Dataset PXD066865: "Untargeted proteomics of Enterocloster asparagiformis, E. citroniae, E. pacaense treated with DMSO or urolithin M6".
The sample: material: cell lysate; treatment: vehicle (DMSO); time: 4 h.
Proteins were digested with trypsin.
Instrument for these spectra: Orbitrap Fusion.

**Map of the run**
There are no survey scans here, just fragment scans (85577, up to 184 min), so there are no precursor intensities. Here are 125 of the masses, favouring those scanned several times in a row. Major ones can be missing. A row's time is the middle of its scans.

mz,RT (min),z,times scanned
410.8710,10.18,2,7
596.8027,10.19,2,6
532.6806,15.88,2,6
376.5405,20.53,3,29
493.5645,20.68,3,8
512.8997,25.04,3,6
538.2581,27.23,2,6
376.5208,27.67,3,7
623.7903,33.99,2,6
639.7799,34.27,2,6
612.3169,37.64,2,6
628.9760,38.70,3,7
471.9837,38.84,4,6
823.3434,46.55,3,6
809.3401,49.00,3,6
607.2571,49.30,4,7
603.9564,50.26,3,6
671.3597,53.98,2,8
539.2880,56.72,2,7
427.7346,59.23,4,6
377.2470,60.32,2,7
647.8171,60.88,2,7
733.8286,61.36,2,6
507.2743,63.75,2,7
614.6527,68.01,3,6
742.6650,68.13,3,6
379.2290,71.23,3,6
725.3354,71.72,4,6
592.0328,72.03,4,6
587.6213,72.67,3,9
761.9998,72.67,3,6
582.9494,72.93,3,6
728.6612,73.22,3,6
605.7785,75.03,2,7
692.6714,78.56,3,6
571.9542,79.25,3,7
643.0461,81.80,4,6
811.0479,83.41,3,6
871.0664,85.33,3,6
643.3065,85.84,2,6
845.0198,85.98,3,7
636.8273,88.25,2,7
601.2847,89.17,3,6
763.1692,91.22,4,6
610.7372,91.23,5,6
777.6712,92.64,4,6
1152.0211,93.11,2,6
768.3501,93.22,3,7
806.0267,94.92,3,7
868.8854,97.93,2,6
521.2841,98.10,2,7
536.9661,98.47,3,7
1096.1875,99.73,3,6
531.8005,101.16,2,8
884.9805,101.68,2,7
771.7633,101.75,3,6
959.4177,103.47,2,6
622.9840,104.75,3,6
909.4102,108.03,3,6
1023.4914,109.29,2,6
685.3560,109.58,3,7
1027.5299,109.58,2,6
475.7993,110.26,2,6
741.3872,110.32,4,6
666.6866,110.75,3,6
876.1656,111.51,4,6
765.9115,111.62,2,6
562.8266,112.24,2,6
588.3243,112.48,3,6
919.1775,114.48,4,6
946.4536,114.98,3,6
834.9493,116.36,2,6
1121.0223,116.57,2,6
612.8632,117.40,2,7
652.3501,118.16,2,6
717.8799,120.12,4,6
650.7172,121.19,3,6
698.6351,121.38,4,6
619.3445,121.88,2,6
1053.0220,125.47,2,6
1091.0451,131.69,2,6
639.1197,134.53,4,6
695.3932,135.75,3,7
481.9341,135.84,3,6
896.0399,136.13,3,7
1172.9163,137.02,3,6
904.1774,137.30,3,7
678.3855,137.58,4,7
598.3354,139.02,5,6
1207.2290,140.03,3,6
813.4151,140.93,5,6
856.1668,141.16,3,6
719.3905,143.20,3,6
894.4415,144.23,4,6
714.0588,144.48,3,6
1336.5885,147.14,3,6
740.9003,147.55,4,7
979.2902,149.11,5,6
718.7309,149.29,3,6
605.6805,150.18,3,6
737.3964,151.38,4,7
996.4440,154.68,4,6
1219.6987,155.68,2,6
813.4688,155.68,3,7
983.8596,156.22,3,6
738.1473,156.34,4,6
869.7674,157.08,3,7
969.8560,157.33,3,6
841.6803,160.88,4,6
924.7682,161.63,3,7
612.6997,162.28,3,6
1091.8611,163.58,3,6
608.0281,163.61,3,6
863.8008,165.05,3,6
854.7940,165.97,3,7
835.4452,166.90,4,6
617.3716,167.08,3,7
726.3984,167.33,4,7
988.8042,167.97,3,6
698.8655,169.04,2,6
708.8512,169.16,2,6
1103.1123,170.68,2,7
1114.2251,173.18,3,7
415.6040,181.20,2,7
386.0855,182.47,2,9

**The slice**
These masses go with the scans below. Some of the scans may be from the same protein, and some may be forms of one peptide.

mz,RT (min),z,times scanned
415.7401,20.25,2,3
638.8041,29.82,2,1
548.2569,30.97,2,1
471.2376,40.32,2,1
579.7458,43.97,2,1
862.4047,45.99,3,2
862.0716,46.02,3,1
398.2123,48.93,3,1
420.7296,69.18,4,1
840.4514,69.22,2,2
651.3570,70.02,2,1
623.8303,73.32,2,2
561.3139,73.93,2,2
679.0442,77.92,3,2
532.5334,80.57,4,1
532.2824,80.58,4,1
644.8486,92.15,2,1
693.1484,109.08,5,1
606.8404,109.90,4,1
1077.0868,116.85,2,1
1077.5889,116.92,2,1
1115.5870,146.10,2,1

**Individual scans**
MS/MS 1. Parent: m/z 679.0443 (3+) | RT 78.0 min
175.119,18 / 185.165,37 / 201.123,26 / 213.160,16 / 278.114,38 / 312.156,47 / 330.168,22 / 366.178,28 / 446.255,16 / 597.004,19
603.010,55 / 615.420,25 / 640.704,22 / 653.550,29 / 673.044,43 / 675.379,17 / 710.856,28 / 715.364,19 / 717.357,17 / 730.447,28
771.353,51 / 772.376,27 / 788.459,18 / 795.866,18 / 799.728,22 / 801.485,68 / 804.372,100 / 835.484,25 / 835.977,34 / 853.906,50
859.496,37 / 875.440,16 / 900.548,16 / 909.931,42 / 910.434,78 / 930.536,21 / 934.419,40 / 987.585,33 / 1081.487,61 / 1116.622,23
Fragment annotation:
  201.12 a2
  312.16 internal-IES-H2O
  330.17 internal-IES
  366.18 b3
  603.01 y16(3+)
  615.42 y5
  640.70 y17(3+)
  673.04 parent-H2O(3+)
  710.86 b13(2+)
  730.45 y6
  801.49 y7
  835.48 y15(2+)
  900.55 y8
  987.59 y9
  1116.62 y10
Call: DLHTNKPIESVADLKNLK
Estimated confidence: 80%
Other contenders: DLHTNKPIESVADLKNIK, 5%

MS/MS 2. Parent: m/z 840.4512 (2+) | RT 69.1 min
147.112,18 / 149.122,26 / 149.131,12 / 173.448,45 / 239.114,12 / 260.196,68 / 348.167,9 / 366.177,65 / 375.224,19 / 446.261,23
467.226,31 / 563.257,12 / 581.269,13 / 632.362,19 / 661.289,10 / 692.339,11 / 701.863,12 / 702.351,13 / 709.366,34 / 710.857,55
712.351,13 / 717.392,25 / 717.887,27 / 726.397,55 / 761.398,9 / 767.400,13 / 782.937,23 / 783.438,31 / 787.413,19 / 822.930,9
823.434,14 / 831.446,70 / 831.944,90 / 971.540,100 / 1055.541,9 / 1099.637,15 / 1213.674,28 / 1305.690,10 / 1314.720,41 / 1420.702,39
Fragment annotation:
  147.11 y1
  239.11 internal-HT
  260.20 y2
  348.17 b3-H2O
  366.18 b3
  375.22 y3
  446.26 y4
  467.23 b4
  563.26 b5-H2O
  581.27 b5
  632.36 y6
  692.34 b6-NH3
  702.35 b13-NH3(2+)
  709.37 b6
  710.86 b13(2+)
  717.39 y13-H2O(2+)
  717.89 y13-NH3(2+)
  726.40 y13(2+)
  761.40 y7
  767.40 b14(2+)
  782.94 y14(2+)
  783.44 y14(2+) isotope
  831.45 parent-H2O(2+)
  831.94 parent-NH3(2+)
  971.54 y9
  1099.64 y10
  1213.67 y11
  1305.69 b12
  1314.72 y12
  1420.70 b13
Call: DLHTNKPIESVADLK
Estimated confidence: 99%

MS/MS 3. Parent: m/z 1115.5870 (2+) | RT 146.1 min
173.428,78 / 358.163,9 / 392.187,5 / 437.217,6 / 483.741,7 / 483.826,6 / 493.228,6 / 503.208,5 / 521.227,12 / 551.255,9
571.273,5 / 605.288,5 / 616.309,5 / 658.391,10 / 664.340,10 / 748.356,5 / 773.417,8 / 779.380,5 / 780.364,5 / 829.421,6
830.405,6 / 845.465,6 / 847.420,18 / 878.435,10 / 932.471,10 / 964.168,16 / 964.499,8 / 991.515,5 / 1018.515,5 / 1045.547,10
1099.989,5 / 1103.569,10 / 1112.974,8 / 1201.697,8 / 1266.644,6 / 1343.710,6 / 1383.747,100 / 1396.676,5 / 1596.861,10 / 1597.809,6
Fragment annotation:
  358.16 b3
  493.23 a4
  503.21 b4-H2O
  521.23 b4
  616.31 b5-H2O
  658.39 y5
  748.36 b6
  773.42 y6
  829.42 b7-H2O
  830.41 b7-NH3
  847.42 b7
  1383.75 y12
  1596.86 y14
Call: ELDYINVPEGTLIDIEQLR
Estimated confidence: 90%

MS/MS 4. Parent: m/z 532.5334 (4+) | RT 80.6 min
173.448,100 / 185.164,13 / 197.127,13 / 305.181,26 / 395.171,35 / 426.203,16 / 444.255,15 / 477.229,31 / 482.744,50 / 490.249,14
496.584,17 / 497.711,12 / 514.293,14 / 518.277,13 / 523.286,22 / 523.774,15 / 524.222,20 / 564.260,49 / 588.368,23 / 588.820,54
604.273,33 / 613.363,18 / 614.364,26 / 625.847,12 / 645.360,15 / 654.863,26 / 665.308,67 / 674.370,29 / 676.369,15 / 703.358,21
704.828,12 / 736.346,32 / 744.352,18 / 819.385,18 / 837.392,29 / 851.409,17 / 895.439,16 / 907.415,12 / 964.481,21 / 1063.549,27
Fragment annotation:
  305.18 y3
  426.20 b7(2+)
  477.23 y5
  482.74 b8(2+)
  564.26 y6
  588.82 b10(2+)
  645.36 b11(2+)
  665.31 y7
  736.35 y8
  819.39 y9-H2O
  837.39 y9
  964.48 b8
  1063.55 b9
Call: KNHVDQEIVILTATSGDTGK at M+1
Estimated confidence: 99%

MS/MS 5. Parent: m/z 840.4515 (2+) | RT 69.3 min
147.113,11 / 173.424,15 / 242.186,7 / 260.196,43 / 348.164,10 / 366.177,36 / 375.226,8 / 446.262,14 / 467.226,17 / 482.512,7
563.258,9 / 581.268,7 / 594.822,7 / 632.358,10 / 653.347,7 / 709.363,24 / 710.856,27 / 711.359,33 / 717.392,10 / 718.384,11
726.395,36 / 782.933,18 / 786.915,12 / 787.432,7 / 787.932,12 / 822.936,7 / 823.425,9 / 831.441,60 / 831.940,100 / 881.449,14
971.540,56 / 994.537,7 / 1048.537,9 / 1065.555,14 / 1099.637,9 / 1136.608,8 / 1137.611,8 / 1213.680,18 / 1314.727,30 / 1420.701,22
Same precursor as scan 2 and at about the same time. The peaks in common include that scan's y4, y6, y9, y10, y11, y12, y13(2+) and y14(2+).
Fragment annotation:
  147.11 y1
  242.19 y2-H2O
  260.20 y2
  348.16 b3-H2O
  366.18 b3
  375.23 y3
  446.26 y4
  467.23 b4
  563.26 b5-H2O
  581.27 b5
  632.36 y6
  653.35 b12(2+)
  709.36 b6
  710.86 b13(2+)
  711.36 b13(2+) isotope
  717.39 y13-H2O(2+)
  726.40 y13(2+)
  782.93 y14(2+)
  831.44 parent-H2O(2+)
  831.94 parent-NH3(2+)
  971.54 y9
  1048.54 b9
  1099.64 y10
  1213.68 y11
  1314.73 y12
  1420.70 b13
Call: DLHTNKPIESVADLK
Estimated confidence: 99%

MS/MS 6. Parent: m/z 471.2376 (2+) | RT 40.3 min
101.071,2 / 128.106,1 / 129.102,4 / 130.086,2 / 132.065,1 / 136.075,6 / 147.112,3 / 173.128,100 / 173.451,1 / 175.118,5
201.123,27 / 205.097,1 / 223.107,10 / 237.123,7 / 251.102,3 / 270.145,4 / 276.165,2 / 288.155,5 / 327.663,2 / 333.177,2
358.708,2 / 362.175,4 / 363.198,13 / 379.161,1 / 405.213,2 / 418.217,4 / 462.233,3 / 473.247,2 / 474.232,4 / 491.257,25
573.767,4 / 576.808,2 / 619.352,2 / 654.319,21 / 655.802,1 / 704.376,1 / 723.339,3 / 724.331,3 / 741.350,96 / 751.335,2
Fragment annotation:
  101.07 Q immonium
  136.08 Y immonium
  173.13 a2
  175.12 y1
  201.12 b2
  223.11 internal-SY-CO
  237.12 y4-H2O(2+)
  251.10 internal-SY
  270.15 b3-H2O
  276.17 y2
  288.16 b3
  327.66 y5(2+)
  362.18 y6-H2O(2+)
  363.20 y3
  379.16 internal-SYQ
  462.23 parent-H2O(2+)
  473.25 y4-H2O
  474.23 y4-NH3
  491.26 y4
  654.32 y5
  723.34 y6-H2O
  724.33 y6-NH3
  741.35 y6
Call: SLSYQSTR
Estimated confidence: 99%

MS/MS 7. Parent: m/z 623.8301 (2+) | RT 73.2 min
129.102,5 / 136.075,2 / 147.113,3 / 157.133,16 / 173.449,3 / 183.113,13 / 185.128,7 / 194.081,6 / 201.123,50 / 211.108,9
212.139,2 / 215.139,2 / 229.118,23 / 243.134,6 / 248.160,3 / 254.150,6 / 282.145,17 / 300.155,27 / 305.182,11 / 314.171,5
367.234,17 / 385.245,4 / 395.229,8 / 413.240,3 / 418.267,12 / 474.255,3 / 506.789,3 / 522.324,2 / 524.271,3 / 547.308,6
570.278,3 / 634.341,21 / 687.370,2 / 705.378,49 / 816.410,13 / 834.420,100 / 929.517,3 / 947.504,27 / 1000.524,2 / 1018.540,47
Fragment annotation:
  129.10 y1-H2O
  147.11 y1
  157.13 internal-AI-CO
  185.13 internal-AI
  201.12 a2
  211.11 b2-H2O
  215.14 internal-IE-CO
  229.12 b2
  243.13 internal-IE
  248.16 y2
  282.15 b3-H2O
  300.16 b3
  305.18 y3
  314.17 internal-AIE
  385.25 a4
  395.23 b4-H2O
  413.24 b4
  418.27 y4
  474.26 y9(2+)
  524.27 b5-H2O
  547.31 y5
  634.34 y6
  687.37 y7-H2O
  705.38 y7
  816.41 y8-H2O
  834.42 y8
  947.50 y9
  1000.52 y10-H2O
  1018.54 y10
Call: EVAIEASELGTK
Estimated confidence: 99%

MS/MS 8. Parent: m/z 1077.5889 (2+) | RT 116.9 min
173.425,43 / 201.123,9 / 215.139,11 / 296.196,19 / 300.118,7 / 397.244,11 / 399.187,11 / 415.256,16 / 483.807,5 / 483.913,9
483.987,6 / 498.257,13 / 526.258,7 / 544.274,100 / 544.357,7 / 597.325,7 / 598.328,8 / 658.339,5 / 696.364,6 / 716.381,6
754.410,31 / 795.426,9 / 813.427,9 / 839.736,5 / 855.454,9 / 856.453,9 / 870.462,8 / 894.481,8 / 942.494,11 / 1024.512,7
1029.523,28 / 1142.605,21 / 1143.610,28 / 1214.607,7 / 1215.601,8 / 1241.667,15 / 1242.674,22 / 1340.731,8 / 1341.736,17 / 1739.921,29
Fragment annotation:
  201.12 b2
  215.14 internal-TI
  296.20 b3-H2O
  300.12 internal-PSD
  397.24 b4-H2O
  399.19 internal-PSDV
  415.26 b4
  498.26 internal-PSDVV
  526.26 y5-H2O
  544.27 y5
  597.33 internal-PSDVVV
  598.33 internal-PSDVVV isotope
  696.36 b7-H2O
  754.41 y7
  795.43 b8-H2O
  813.43 b8
  855.45 y8
  856.45 y8 isotope
  894.48 b9-H2O
  942.49 y9
  1029.52 y10
  1142.61 y11
  1143.61 y11 isotope
  1241.67 y12
  1242.67 y12 isotope
  1340.73 y13
  1341.74 y13 isotope
Call: VTITPSDVVVLSSTPIPGNEK at M+1
Estimated confidence: 99%

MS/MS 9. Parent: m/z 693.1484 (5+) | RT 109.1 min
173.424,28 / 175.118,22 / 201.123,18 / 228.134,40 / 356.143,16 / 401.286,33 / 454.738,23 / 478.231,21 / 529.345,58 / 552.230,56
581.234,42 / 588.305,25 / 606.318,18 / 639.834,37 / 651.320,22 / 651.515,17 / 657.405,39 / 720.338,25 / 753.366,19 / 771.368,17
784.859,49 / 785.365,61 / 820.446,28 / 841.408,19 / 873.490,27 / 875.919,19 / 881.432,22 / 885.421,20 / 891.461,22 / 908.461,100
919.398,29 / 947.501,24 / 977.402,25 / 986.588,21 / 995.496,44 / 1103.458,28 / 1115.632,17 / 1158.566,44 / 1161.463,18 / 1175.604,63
Fragment annotation:
  175.12 y1
  356.14 internal-PEE
  401.29 y3
  478.23 internal-LSYN
  529.35 y4
  588.31 y9(2+)
  657.41 y5
  720.34 b13(2+)
  784.86 b14(2+)
  785.37 b14(2+) isotope
  841.41 b15(2+)
  875.92 b16-H2O(2+)
  947.50 y15(2+)
  1158.57 y9-NH3
  1175.60 y9
Call: TAHQFTPTHITM[Oxidation]GELSYNKLPEEYQQLIR
Estimated confidence: 90%

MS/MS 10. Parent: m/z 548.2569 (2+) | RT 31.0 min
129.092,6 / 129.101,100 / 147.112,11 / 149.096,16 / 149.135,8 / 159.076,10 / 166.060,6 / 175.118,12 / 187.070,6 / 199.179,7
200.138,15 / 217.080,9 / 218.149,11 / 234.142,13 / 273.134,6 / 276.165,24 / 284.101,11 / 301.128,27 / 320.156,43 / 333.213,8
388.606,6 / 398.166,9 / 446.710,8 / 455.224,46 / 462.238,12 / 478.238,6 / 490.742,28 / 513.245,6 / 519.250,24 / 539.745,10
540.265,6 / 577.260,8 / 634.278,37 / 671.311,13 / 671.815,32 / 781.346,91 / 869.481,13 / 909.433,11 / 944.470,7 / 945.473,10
Fragment annotation:
  159.08 a2
  175.12 y1
  187.07 b2
  200.14 internal-AK
  276.17 y2
  446.71 y7-NH3(2+)
  455.22 y7(2+)
  462.24 b4
  490.74 y8(2+)
  519.25 y4
  539.75 parent-NH3(2+)
  577.26 b5
  634.28 y5
  781.35 y6
  909.43 y7
Call: DAKFDNETR
Estimated confidence: 99%

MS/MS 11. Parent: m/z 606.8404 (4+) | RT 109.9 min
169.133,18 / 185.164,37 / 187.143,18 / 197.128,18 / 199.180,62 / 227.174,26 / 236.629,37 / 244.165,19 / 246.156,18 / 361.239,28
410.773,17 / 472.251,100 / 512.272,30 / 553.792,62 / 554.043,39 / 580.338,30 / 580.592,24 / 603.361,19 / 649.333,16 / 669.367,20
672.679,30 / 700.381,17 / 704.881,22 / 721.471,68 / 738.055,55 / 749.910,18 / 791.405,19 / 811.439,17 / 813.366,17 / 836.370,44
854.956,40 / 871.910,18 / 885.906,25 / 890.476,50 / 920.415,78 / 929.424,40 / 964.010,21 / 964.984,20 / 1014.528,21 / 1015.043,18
Fragment annotation:
  199.18 a2
  227.17 b2
  669.37 y6
  704.88 y12(2+)
  811.44 y14(2+)
  854.96 y15(2+)
  890.48 y16(2+)
  964.01 y17(2+)
  1014.53 y18(2+)
Call: IIVATFASNVDRVQQIVNTAHK
Estimated confidence: 90%

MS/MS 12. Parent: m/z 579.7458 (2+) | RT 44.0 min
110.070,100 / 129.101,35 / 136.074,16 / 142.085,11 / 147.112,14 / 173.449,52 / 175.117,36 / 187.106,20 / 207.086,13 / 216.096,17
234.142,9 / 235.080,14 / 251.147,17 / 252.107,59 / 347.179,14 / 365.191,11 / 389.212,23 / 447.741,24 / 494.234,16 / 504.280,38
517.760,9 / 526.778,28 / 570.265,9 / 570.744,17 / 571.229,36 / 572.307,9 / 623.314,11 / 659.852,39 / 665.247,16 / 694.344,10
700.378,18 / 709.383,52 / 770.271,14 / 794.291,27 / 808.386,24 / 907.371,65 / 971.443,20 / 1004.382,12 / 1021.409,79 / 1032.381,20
Fragment annotation:
  110.07 H immonium
  175.12 y1
  235.08 b2-NH3
  252.11 b2
  347.18 b3-H2O
  365.19 b3
  389.21 y3
  494.23 b4
  570.74 parent-H2O(2+)
  571.23 parent-NH3(2+)
  665.25 y5
  770.27 b6
  794.29 y6
  907.37 y7
  1004.38 y8-NH3
  1021.41 y8
Call: HNLEC[+58.0055]DVDR
Estimated confidence: 90%

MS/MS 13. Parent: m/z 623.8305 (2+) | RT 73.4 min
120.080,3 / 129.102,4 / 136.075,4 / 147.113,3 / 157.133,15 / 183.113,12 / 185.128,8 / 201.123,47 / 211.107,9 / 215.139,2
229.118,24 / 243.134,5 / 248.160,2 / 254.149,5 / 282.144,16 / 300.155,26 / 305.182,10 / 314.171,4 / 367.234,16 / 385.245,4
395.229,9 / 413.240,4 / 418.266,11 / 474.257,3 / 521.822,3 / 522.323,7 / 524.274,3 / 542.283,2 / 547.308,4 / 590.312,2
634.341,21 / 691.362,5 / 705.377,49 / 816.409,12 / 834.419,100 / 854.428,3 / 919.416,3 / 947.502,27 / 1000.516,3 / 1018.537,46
The same precursor as scan 7 and at about the same time. Shared peaks include scan 7's y4, y5, y6, y7, y8, y9, y9(2+) and y10.
Fragment annotation:
  129.10 y1-H2O
  147.11 y1
  157.13 internal-AI-CO
  185.13 internal-AI
  201.12 a2
  211.11 b2-H2O
  215.14 internal-IE-CO
  229.12 b2
  243.13 internal-IE
  248.16 y2
  282.14 b3-H2O
  300.16 b3
  305.18 y3
  314.17 internal-AIE
  385.25 a4
  395.23 b4-H2O
  413.24 b4
  418.27 y4
  474.26 y9(2+)
  524.27 b5-H2O
  542.28 b5
  547.31 y5
  634.34 y6
  705.38 y7
  816.41 y8-H2O
  834.42 y8
  947.50 y9
  1018.54 y10
Call: EVAIEASELGTK
Estimated confidence: 99%
Probably mixed in: KAEEQGFEVYTAAEATK, 3+, precursor 624.64. Ions: y6 590.31, y7 691.36, y8 854.43, b8 919.42

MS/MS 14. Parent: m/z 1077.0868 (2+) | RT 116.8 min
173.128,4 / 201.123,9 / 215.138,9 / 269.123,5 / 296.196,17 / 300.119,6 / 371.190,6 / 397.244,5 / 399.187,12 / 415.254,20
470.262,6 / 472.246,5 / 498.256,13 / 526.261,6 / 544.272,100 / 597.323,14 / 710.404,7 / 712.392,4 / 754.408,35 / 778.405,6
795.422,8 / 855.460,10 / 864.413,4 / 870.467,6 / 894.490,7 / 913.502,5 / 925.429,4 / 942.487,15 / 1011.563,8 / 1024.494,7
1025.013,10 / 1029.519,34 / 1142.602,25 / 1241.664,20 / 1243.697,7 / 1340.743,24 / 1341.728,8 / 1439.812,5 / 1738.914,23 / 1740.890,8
Fragment annotation:
  173.13 a2
  201.12 b2
  215.14 internal-TI
  269.12 internal-PGN
  296.20 b3-H2O
  300.12 internal-PSD
  397.24 b4-H2O
  399.19 internal-PSDV
  415.25 b4
  498.26 internal-PSDVV
  526.26 y5-H2O
  544.27 y5
  597.32 internal-PSDVVV
  754.41 y7
  795.42 b8-H2O
  855.46 y8
  894.49 b9-H2O
  942.49 y9
  1011.56 b10
  1029.52 y10
  1142.60 y11
  1241.66 y12
  1340.74 y13
  1439.81 y14
  1738.91 y17
Call: VTITPSDVVVLSSTPIPGNEK
Estimated confidence: 99%

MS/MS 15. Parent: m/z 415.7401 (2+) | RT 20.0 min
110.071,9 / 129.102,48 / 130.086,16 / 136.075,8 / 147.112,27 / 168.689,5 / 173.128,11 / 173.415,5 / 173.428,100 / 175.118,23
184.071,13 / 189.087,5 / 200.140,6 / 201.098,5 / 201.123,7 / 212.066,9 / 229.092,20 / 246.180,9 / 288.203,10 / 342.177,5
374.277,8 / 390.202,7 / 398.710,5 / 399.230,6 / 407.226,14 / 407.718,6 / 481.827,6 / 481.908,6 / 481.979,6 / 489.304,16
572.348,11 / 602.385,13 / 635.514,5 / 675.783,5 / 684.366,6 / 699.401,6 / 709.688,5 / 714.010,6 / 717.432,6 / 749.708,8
Fragment annotation:
  129.10 y1-H2O
  130.09 y1-NH3
  147.11 y1
  201.10 a2
  212.07 b2-NH3
  229.09 b2
  246.18 y2
  342.18 b3
  374.28 y3
  407.23 parent-NH3(2+)
  489.30 y4
  602.39 y5
  684.37 b6
  699.40 y6-NH3
Call: NNIDKVK
Estimated confidence: 99%

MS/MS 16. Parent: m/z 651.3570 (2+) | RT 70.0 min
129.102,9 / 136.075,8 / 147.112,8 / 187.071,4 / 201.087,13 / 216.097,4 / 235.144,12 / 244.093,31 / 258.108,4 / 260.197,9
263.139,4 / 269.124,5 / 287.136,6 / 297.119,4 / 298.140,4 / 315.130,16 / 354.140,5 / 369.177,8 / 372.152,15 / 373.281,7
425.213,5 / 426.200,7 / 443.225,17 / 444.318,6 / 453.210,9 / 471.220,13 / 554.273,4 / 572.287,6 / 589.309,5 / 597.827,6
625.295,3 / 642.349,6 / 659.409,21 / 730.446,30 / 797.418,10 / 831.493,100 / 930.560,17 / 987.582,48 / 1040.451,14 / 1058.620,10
Fragment annotation:
  129.10 y1-H2O
  147.11 y1
  187.07 internal-GE
  201.09 internal-EA
  216.10 a3
  244.09 b3
  258.11 internal-GEA
  260.20 y2
  287.14 a4
  297.12 b4-H2O
  315.13 b4
  354.14 b5-H2O
  372.15 b5
  373.28 y3
  443.23 a6
  444.32 y4
  453.21 b6-H2O
  471.22 b6
  625.30 b8-H2O
  642.35 parent-H2O(2+)
  659.41 y6
  730.45 y7
  831.49 y8
  930.56 y9
  987.58 y10
  1058.62 y11
Call: GGEAGVTASQAILK
Estimated confidence: 99%

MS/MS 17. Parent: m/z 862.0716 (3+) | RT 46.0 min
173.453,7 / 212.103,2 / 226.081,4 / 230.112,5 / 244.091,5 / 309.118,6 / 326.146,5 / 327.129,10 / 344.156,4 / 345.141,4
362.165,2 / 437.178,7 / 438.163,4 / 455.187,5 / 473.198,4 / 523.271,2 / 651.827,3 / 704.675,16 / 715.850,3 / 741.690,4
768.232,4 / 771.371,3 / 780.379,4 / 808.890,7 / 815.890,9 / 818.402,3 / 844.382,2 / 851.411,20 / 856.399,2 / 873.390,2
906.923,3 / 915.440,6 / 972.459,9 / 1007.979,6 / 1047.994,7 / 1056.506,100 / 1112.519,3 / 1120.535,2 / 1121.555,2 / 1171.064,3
Fragment annotation:
  212.10 internal-TQ-H2O
  226.08 b2-H2O
  230.11 internal-TQ
  244.09 b2
  326.15 internal-NTQ-H2O
  327.13 b3-H2O
  344.16 internal-NTQ
  345.14 b3
  455.19 b4-H2O
  473.20 b4
  523.27 y10(2+)
  651.83 y13(2+)
  715.85 y14(2+)
  771.37 y15-H2O(2+)
  780.38 y15(2+)
  815.89 y16(2+)
  818.40 y8
  851.41 y17(2+)
  856.40 parent-NH3(3+)
  906.92 y18-NH3(2+)
  915.44 y18(2+)
  972.46 y19(2+)
  1007.98 y20(2+)
  1047.99 y21-NH3(2+)
  1056.51 y21(2+)
  1120.54 y22(2+)
  1171.06 y23(2+)
Call: ENTQPANQAAEQGAEARPAEGTSTR
Estimated confidence: 99%

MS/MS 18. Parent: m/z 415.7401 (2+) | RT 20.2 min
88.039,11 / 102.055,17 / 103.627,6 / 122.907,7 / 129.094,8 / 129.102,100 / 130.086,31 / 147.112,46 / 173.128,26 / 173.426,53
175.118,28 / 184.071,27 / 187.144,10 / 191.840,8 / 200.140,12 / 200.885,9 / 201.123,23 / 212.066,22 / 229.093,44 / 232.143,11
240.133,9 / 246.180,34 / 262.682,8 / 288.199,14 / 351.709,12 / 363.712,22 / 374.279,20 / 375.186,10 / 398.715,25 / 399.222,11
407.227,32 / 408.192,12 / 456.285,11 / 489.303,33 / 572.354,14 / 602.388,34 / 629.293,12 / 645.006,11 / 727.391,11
The same precursor as scan 15 and at about the same time. Recurring here: scan 15's b2, y1, y2, y3, y4 and y5.
Fragment annotation:
  88.04 D immonium
  129.10 y1-H2O
  130.09 y1-NH3
  147.11 y1
  212.07 b2-NH3
  229.09 b2
  246.18 y2
  374.28 y3
  407.23 parent-NH3(2+)
  456.29 internal-IDKV
  489.30 y4
  602.39 y5
Call: NNIDKVK
Estimated confidence: 98%

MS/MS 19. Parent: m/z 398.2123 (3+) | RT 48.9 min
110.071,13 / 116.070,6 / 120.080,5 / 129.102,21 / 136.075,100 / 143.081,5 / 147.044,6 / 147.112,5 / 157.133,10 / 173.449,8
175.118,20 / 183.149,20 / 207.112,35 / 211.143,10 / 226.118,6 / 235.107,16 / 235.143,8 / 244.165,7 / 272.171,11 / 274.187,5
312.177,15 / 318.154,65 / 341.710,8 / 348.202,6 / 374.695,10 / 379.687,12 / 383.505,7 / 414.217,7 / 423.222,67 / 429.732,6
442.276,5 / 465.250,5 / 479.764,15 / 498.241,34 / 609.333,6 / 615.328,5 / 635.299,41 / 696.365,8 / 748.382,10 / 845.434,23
Fragment annotation:
  110.07 H immonium
  136.08 Y immonium
  175.12 y1
  183.15 internal-IP-CO
  207.11 a2
  211.14 internal-IP
  235.11 b2
  312.18 y2
  318.15 y5(2+)
  348.20 internal-PIH
  374.70 y6(2+)
  414.22 y7-H2O(2+)
  423.22 y7(2+)
  479.76 y8(2+)
  498.24 y4
  635.30 y5
  748.38 y6
  845.43 y7
Call: YAIPIHGEHR
Estimated confidence: 99%

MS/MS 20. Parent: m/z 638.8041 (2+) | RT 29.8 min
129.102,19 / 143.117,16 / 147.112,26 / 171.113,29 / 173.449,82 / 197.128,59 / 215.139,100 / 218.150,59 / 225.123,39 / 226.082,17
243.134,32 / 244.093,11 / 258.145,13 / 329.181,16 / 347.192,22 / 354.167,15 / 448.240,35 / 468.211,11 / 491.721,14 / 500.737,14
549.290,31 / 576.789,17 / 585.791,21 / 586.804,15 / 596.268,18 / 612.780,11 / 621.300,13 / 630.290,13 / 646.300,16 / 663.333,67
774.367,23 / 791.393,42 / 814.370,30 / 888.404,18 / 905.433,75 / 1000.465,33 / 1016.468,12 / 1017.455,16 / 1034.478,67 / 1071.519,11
Fragment annotation:
  129.10 y1-H2O
  147.11 y1
  215.14 a2
  218.15 y2
  225.12 b2-H2O
  226.08 internal-EN-H2O
  243.13 b2
  244.09 internal-EN
  329.18 y3-H2O
  347.19 y3
  354.17 b3-H2O
  448.24 y4
  468.21 b4-H2O
  549.29 y5
  596.27 b5-H2O
  630.29 parent-NH3(2+)
  646.30 y6-NH3
  663.33 y6
  774.37 y7-NH3
  791.39 y7
  888.40 y8-NH3
  905.43 y8
  1016.47 y9-H2O
  1017.46 y9-NH3
  1034.48 y9
Call: ELENQNTTEAK
Estimated confidence: 99%

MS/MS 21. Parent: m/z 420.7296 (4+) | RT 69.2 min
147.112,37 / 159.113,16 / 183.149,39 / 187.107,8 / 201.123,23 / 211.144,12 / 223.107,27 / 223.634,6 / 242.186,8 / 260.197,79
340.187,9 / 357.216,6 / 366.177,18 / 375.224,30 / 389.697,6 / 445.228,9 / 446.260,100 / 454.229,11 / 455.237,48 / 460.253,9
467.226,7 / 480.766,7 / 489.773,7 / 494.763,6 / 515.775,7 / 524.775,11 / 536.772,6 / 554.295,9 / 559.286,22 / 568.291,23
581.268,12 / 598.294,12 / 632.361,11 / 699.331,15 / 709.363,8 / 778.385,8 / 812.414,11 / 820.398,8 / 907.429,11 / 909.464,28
The same neutral mass as scan 5, in a different charge state and at about the same time. Shared peaks include that scan's b4, b5, b6, y1, y2, y3, y4 and y6.
Fragment annotation:
  147.11 y1
  159.11 internal-SV-CO
  183.15 internal-PI-CO
  187.11 internal-SV
  201.12 a2
  211.14 internal-PI
  223.63 y4(2+)
  242.19 y2-H2O
  260.20 y2
  340.19 internal-PIE
  357.22 y3-H2O
  366.18 b3
  375.22 y3
  446.26 y4
  460.25 b8(2+)
  467.23 b4
  515.78 b9-H2O(2+)
  524.78 b9(2+)
  559.29 b10-H2O(2+)
  568.29 b10(2+)
  581.27 b5
  632.36 y6
  709.36 b6
Call: DLHTNKPIESVADLK
Estimated confidence: 99%

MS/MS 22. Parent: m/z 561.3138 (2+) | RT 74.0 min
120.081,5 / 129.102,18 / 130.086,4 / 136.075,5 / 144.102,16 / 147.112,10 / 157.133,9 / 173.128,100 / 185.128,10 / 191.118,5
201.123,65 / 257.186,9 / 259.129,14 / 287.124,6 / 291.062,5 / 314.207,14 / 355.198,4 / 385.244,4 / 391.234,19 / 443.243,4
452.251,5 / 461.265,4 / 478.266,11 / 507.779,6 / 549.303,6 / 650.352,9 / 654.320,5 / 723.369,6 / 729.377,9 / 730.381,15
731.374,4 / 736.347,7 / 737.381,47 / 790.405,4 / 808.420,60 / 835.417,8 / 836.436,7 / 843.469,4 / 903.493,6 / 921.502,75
Fragment annotation:
  120.08 F immonium
  129.10 y1-H2O
  130.09 y1-NH3
  147.11 y1
  157.13 internal-IA-CO
  173.13 a2
  185.13 internal-IA
  201.12 b2
  314.21 b3
  385.24 b4
  391.23 y3
  452.25 y9-H2O(2+)
  478.27 y4
  549.30 y5
  650.35 y6
  737.38 y7
  790.41 y8-H2O
  808.42 y8
  903.49 y9-H2O
  921.50 y9
Call: TVIASTASPFK
Estimated confidence: 99%

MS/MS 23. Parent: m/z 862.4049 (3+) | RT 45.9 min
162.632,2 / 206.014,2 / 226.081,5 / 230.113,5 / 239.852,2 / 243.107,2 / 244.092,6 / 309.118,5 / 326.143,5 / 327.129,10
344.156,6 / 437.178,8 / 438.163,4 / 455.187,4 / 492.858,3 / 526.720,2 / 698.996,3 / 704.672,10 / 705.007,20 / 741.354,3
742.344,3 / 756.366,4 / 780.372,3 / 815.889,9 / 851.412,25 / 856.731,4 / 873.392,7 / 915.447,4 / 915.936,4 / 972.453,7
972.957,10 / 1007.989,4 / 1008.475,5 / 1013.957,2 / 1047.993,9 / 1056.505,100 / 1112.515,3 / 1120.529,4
Fragment annotation:
  226.08 b2-H2O
  230.11 internal-TQ
  243.11 internal-NQ
  244.09 b2
  326.14 internal-NTQ-H2O
  327.13 b3-H2O
  344.16 internal-NTQ
  455.19 b4-H2O
  780.37 y15(2+)
  815.89 y16(2+)
  851.41 y17(2+)
  915.45 y18(2+)
  972.45 y19(2+)
  972.96 y19(2+) isotope
  1007.99 y20(2+)
  1047.99 y21-NH3(2+)
  1056.51 y21(2+)
  1120.53 y22(2+)
Call: ENTQPANQAAEQGAEARPAEGTSTR at M+1
Estimated confidence: 90%

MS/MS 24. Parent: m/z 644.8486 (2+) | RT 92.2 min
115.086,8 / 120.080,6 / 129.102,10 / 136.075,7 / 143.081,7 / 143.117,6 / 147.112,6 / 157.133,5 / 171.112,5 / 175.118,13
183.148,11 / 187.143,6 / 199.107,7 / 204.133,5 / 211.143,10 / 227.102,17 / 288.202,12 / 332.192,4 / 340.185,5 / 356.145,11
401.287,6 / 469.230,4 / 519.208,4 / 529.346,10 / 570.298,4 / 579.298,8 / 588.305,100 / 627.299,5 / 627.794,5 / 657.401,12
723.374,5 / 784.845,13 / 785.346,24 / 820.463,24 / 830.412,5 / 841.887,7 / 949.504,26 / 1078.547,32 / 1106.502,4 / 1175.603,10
Against scan 9, the neutral mass is about 2173.02 Da lighter. Shared peaks include scan 9's y1, y3, y4, y5, y9 and y9(2+).
Fragment annotation:
  136.08 Y immonium
  175.12 y1
  183.15 a2
  199.11 internal-PE-CO
  211.14 b2
  227.10 internal-PE
  288.20 y2
  340.19 b3
  356.15 internal-PEE
  401.29 y3
  469.23 b4
  519.21 internal-PEEY
  529.35 y4
  579.30 y9-H2O(2+)
  588.31 y9(2+)
  657.40 y5
  820.46 y6
  949.50 y7
  1078.55 y8
  1175.60 y9
Call: LPEEYQQLIR
Estimated confidence: 99%

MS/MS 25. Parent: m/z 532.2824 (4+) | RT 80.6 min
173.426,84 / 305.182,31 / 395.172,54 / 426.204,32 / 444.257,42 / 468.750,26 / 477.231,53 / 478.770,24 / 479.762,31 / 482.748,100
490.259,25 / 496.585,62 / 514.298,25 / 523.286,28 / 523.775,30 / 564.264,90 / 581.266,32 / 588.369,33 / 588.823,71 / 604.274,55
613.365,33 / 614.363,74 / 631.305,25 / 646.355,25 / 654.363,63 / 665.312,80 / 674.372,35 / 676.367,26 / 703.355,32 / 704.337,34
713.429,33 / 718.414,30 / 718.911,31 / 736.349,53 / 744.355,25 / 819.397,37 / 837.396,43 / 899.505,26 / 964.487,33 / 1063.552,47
Fragment annotation:
  305.18 y3
  426.20 b7(2+)
  477.23 y5
  482.75 b8(2+)
  523.29 y11-H2O(2+)
  564.26 y6
  588.82 b10(2+)
  665.31 y7
  736.35 y8
  837.40 y9
  964.49 b8
  1063.55 b9
Call: KNHVDQEIVILTATSGDTGK
Estimated confidence: 99%

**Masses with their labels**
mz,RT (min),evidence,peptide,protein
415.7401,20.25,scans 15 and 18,NNIDKVK,rnj
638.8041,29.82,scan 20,ELENQNTTEAK,rnj
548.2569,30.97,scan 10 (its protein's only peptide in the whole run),DAKFDNETR,Uncharacterized protein (A0ABV2G105) (rests on one peptide)
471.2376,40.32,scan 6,SLSYQSTR,thrC
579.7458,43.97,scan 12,HNLEC[+58.0055]DVDR,thrC
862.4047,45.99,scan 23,ENTQPANQAAEQGAEARPAEGTSTR at M+1,rnj
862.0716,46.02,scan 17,ENTQPANQAAEQGAEARPAEGTSTR,rnj
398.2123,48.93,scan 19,YAIPIHGEHR,rnj
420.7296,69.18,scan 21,DLHTNKPIESVADLK,Tripartite ATP-independent transporter DctP family solute receptor (A0ABV2FZC0)
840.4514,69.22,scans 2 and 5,DLHTNKPIESVADLK,Tripartite ATP-independent transporter DctP family solute receptor (A0ABV2FZC0)
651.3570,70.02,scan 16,GGEAGVTASQAILK,thrC
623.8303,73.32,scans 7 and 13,EVAIEASELGTK,Tripartite ATP-independent transporter DctP family solute receptor (A0ABV2FZC0)
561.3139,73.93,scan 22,TVIASTASPFK,thrC
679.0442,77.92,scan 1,DLHTNKPIESVADLKNLK (I or L uncertain),Tripartite ATP-independent transporter DctP family solute receptor (A0ABV2FZC0)
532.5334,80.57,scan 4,KNHVDQEIVILTATSGDTGK at M+1,thrC
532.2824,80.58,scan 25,KNHVDQEIVILTATSGDTGK,thrC
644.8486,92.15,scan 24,LPEEYQQLIR,Tripartite ATP-independent transporter DctP family solute receptor (A0ABV2FZC0)
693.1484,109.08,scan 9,TAHQFTPTHITM[Oxidation]GELSYNKLPEEYQQLIR,Tripartite ATP-independent transporter DctP family solute receptor (A0ABV2FZC0)
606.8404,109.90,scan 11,IIVATFASNVDRVQQIVNTAHK,rnj
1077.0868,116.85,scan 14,VTITPSDVVVLSSTPIPGNEK,rnj
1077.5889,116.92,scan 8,VTITPSDVVVLSSTPIPGNEK at M+1,rnj
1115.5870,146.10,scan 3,ELDYINVPEGTLIDIEQLR,rnj

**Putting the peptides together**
- Scans 1, 2, 5, 7, 9, 13, 21 and 24: 5 peptides of Tripartite ATP-independent transporter DctP family solute receptor (ABID13_002839, A0ABV2FZC0, Enterocloster citroniae). These scans cover residues 191-208 and 270-310 of its 368 residues.
- Scans 3, 8, 11, 14, 15, 17, 18, 19, 20 and 23: 7 peptides of Ribonuclease J (rnj, C0CX20, [Clostridium] asparagiforme). These scans cover residues 8-43, 212-218, 378-399, 420-438, 471-491 and 534-543 of its 704 residues.
- Scans 4, 6, 12, 16, 22 and 25: 5 peptides of Threonine synthase (thrC, C0CU22, [Clostridium] asparagiforme). These scans cover residues 2-23, 129-148, 419-429 and 478-486 of its 497 residues.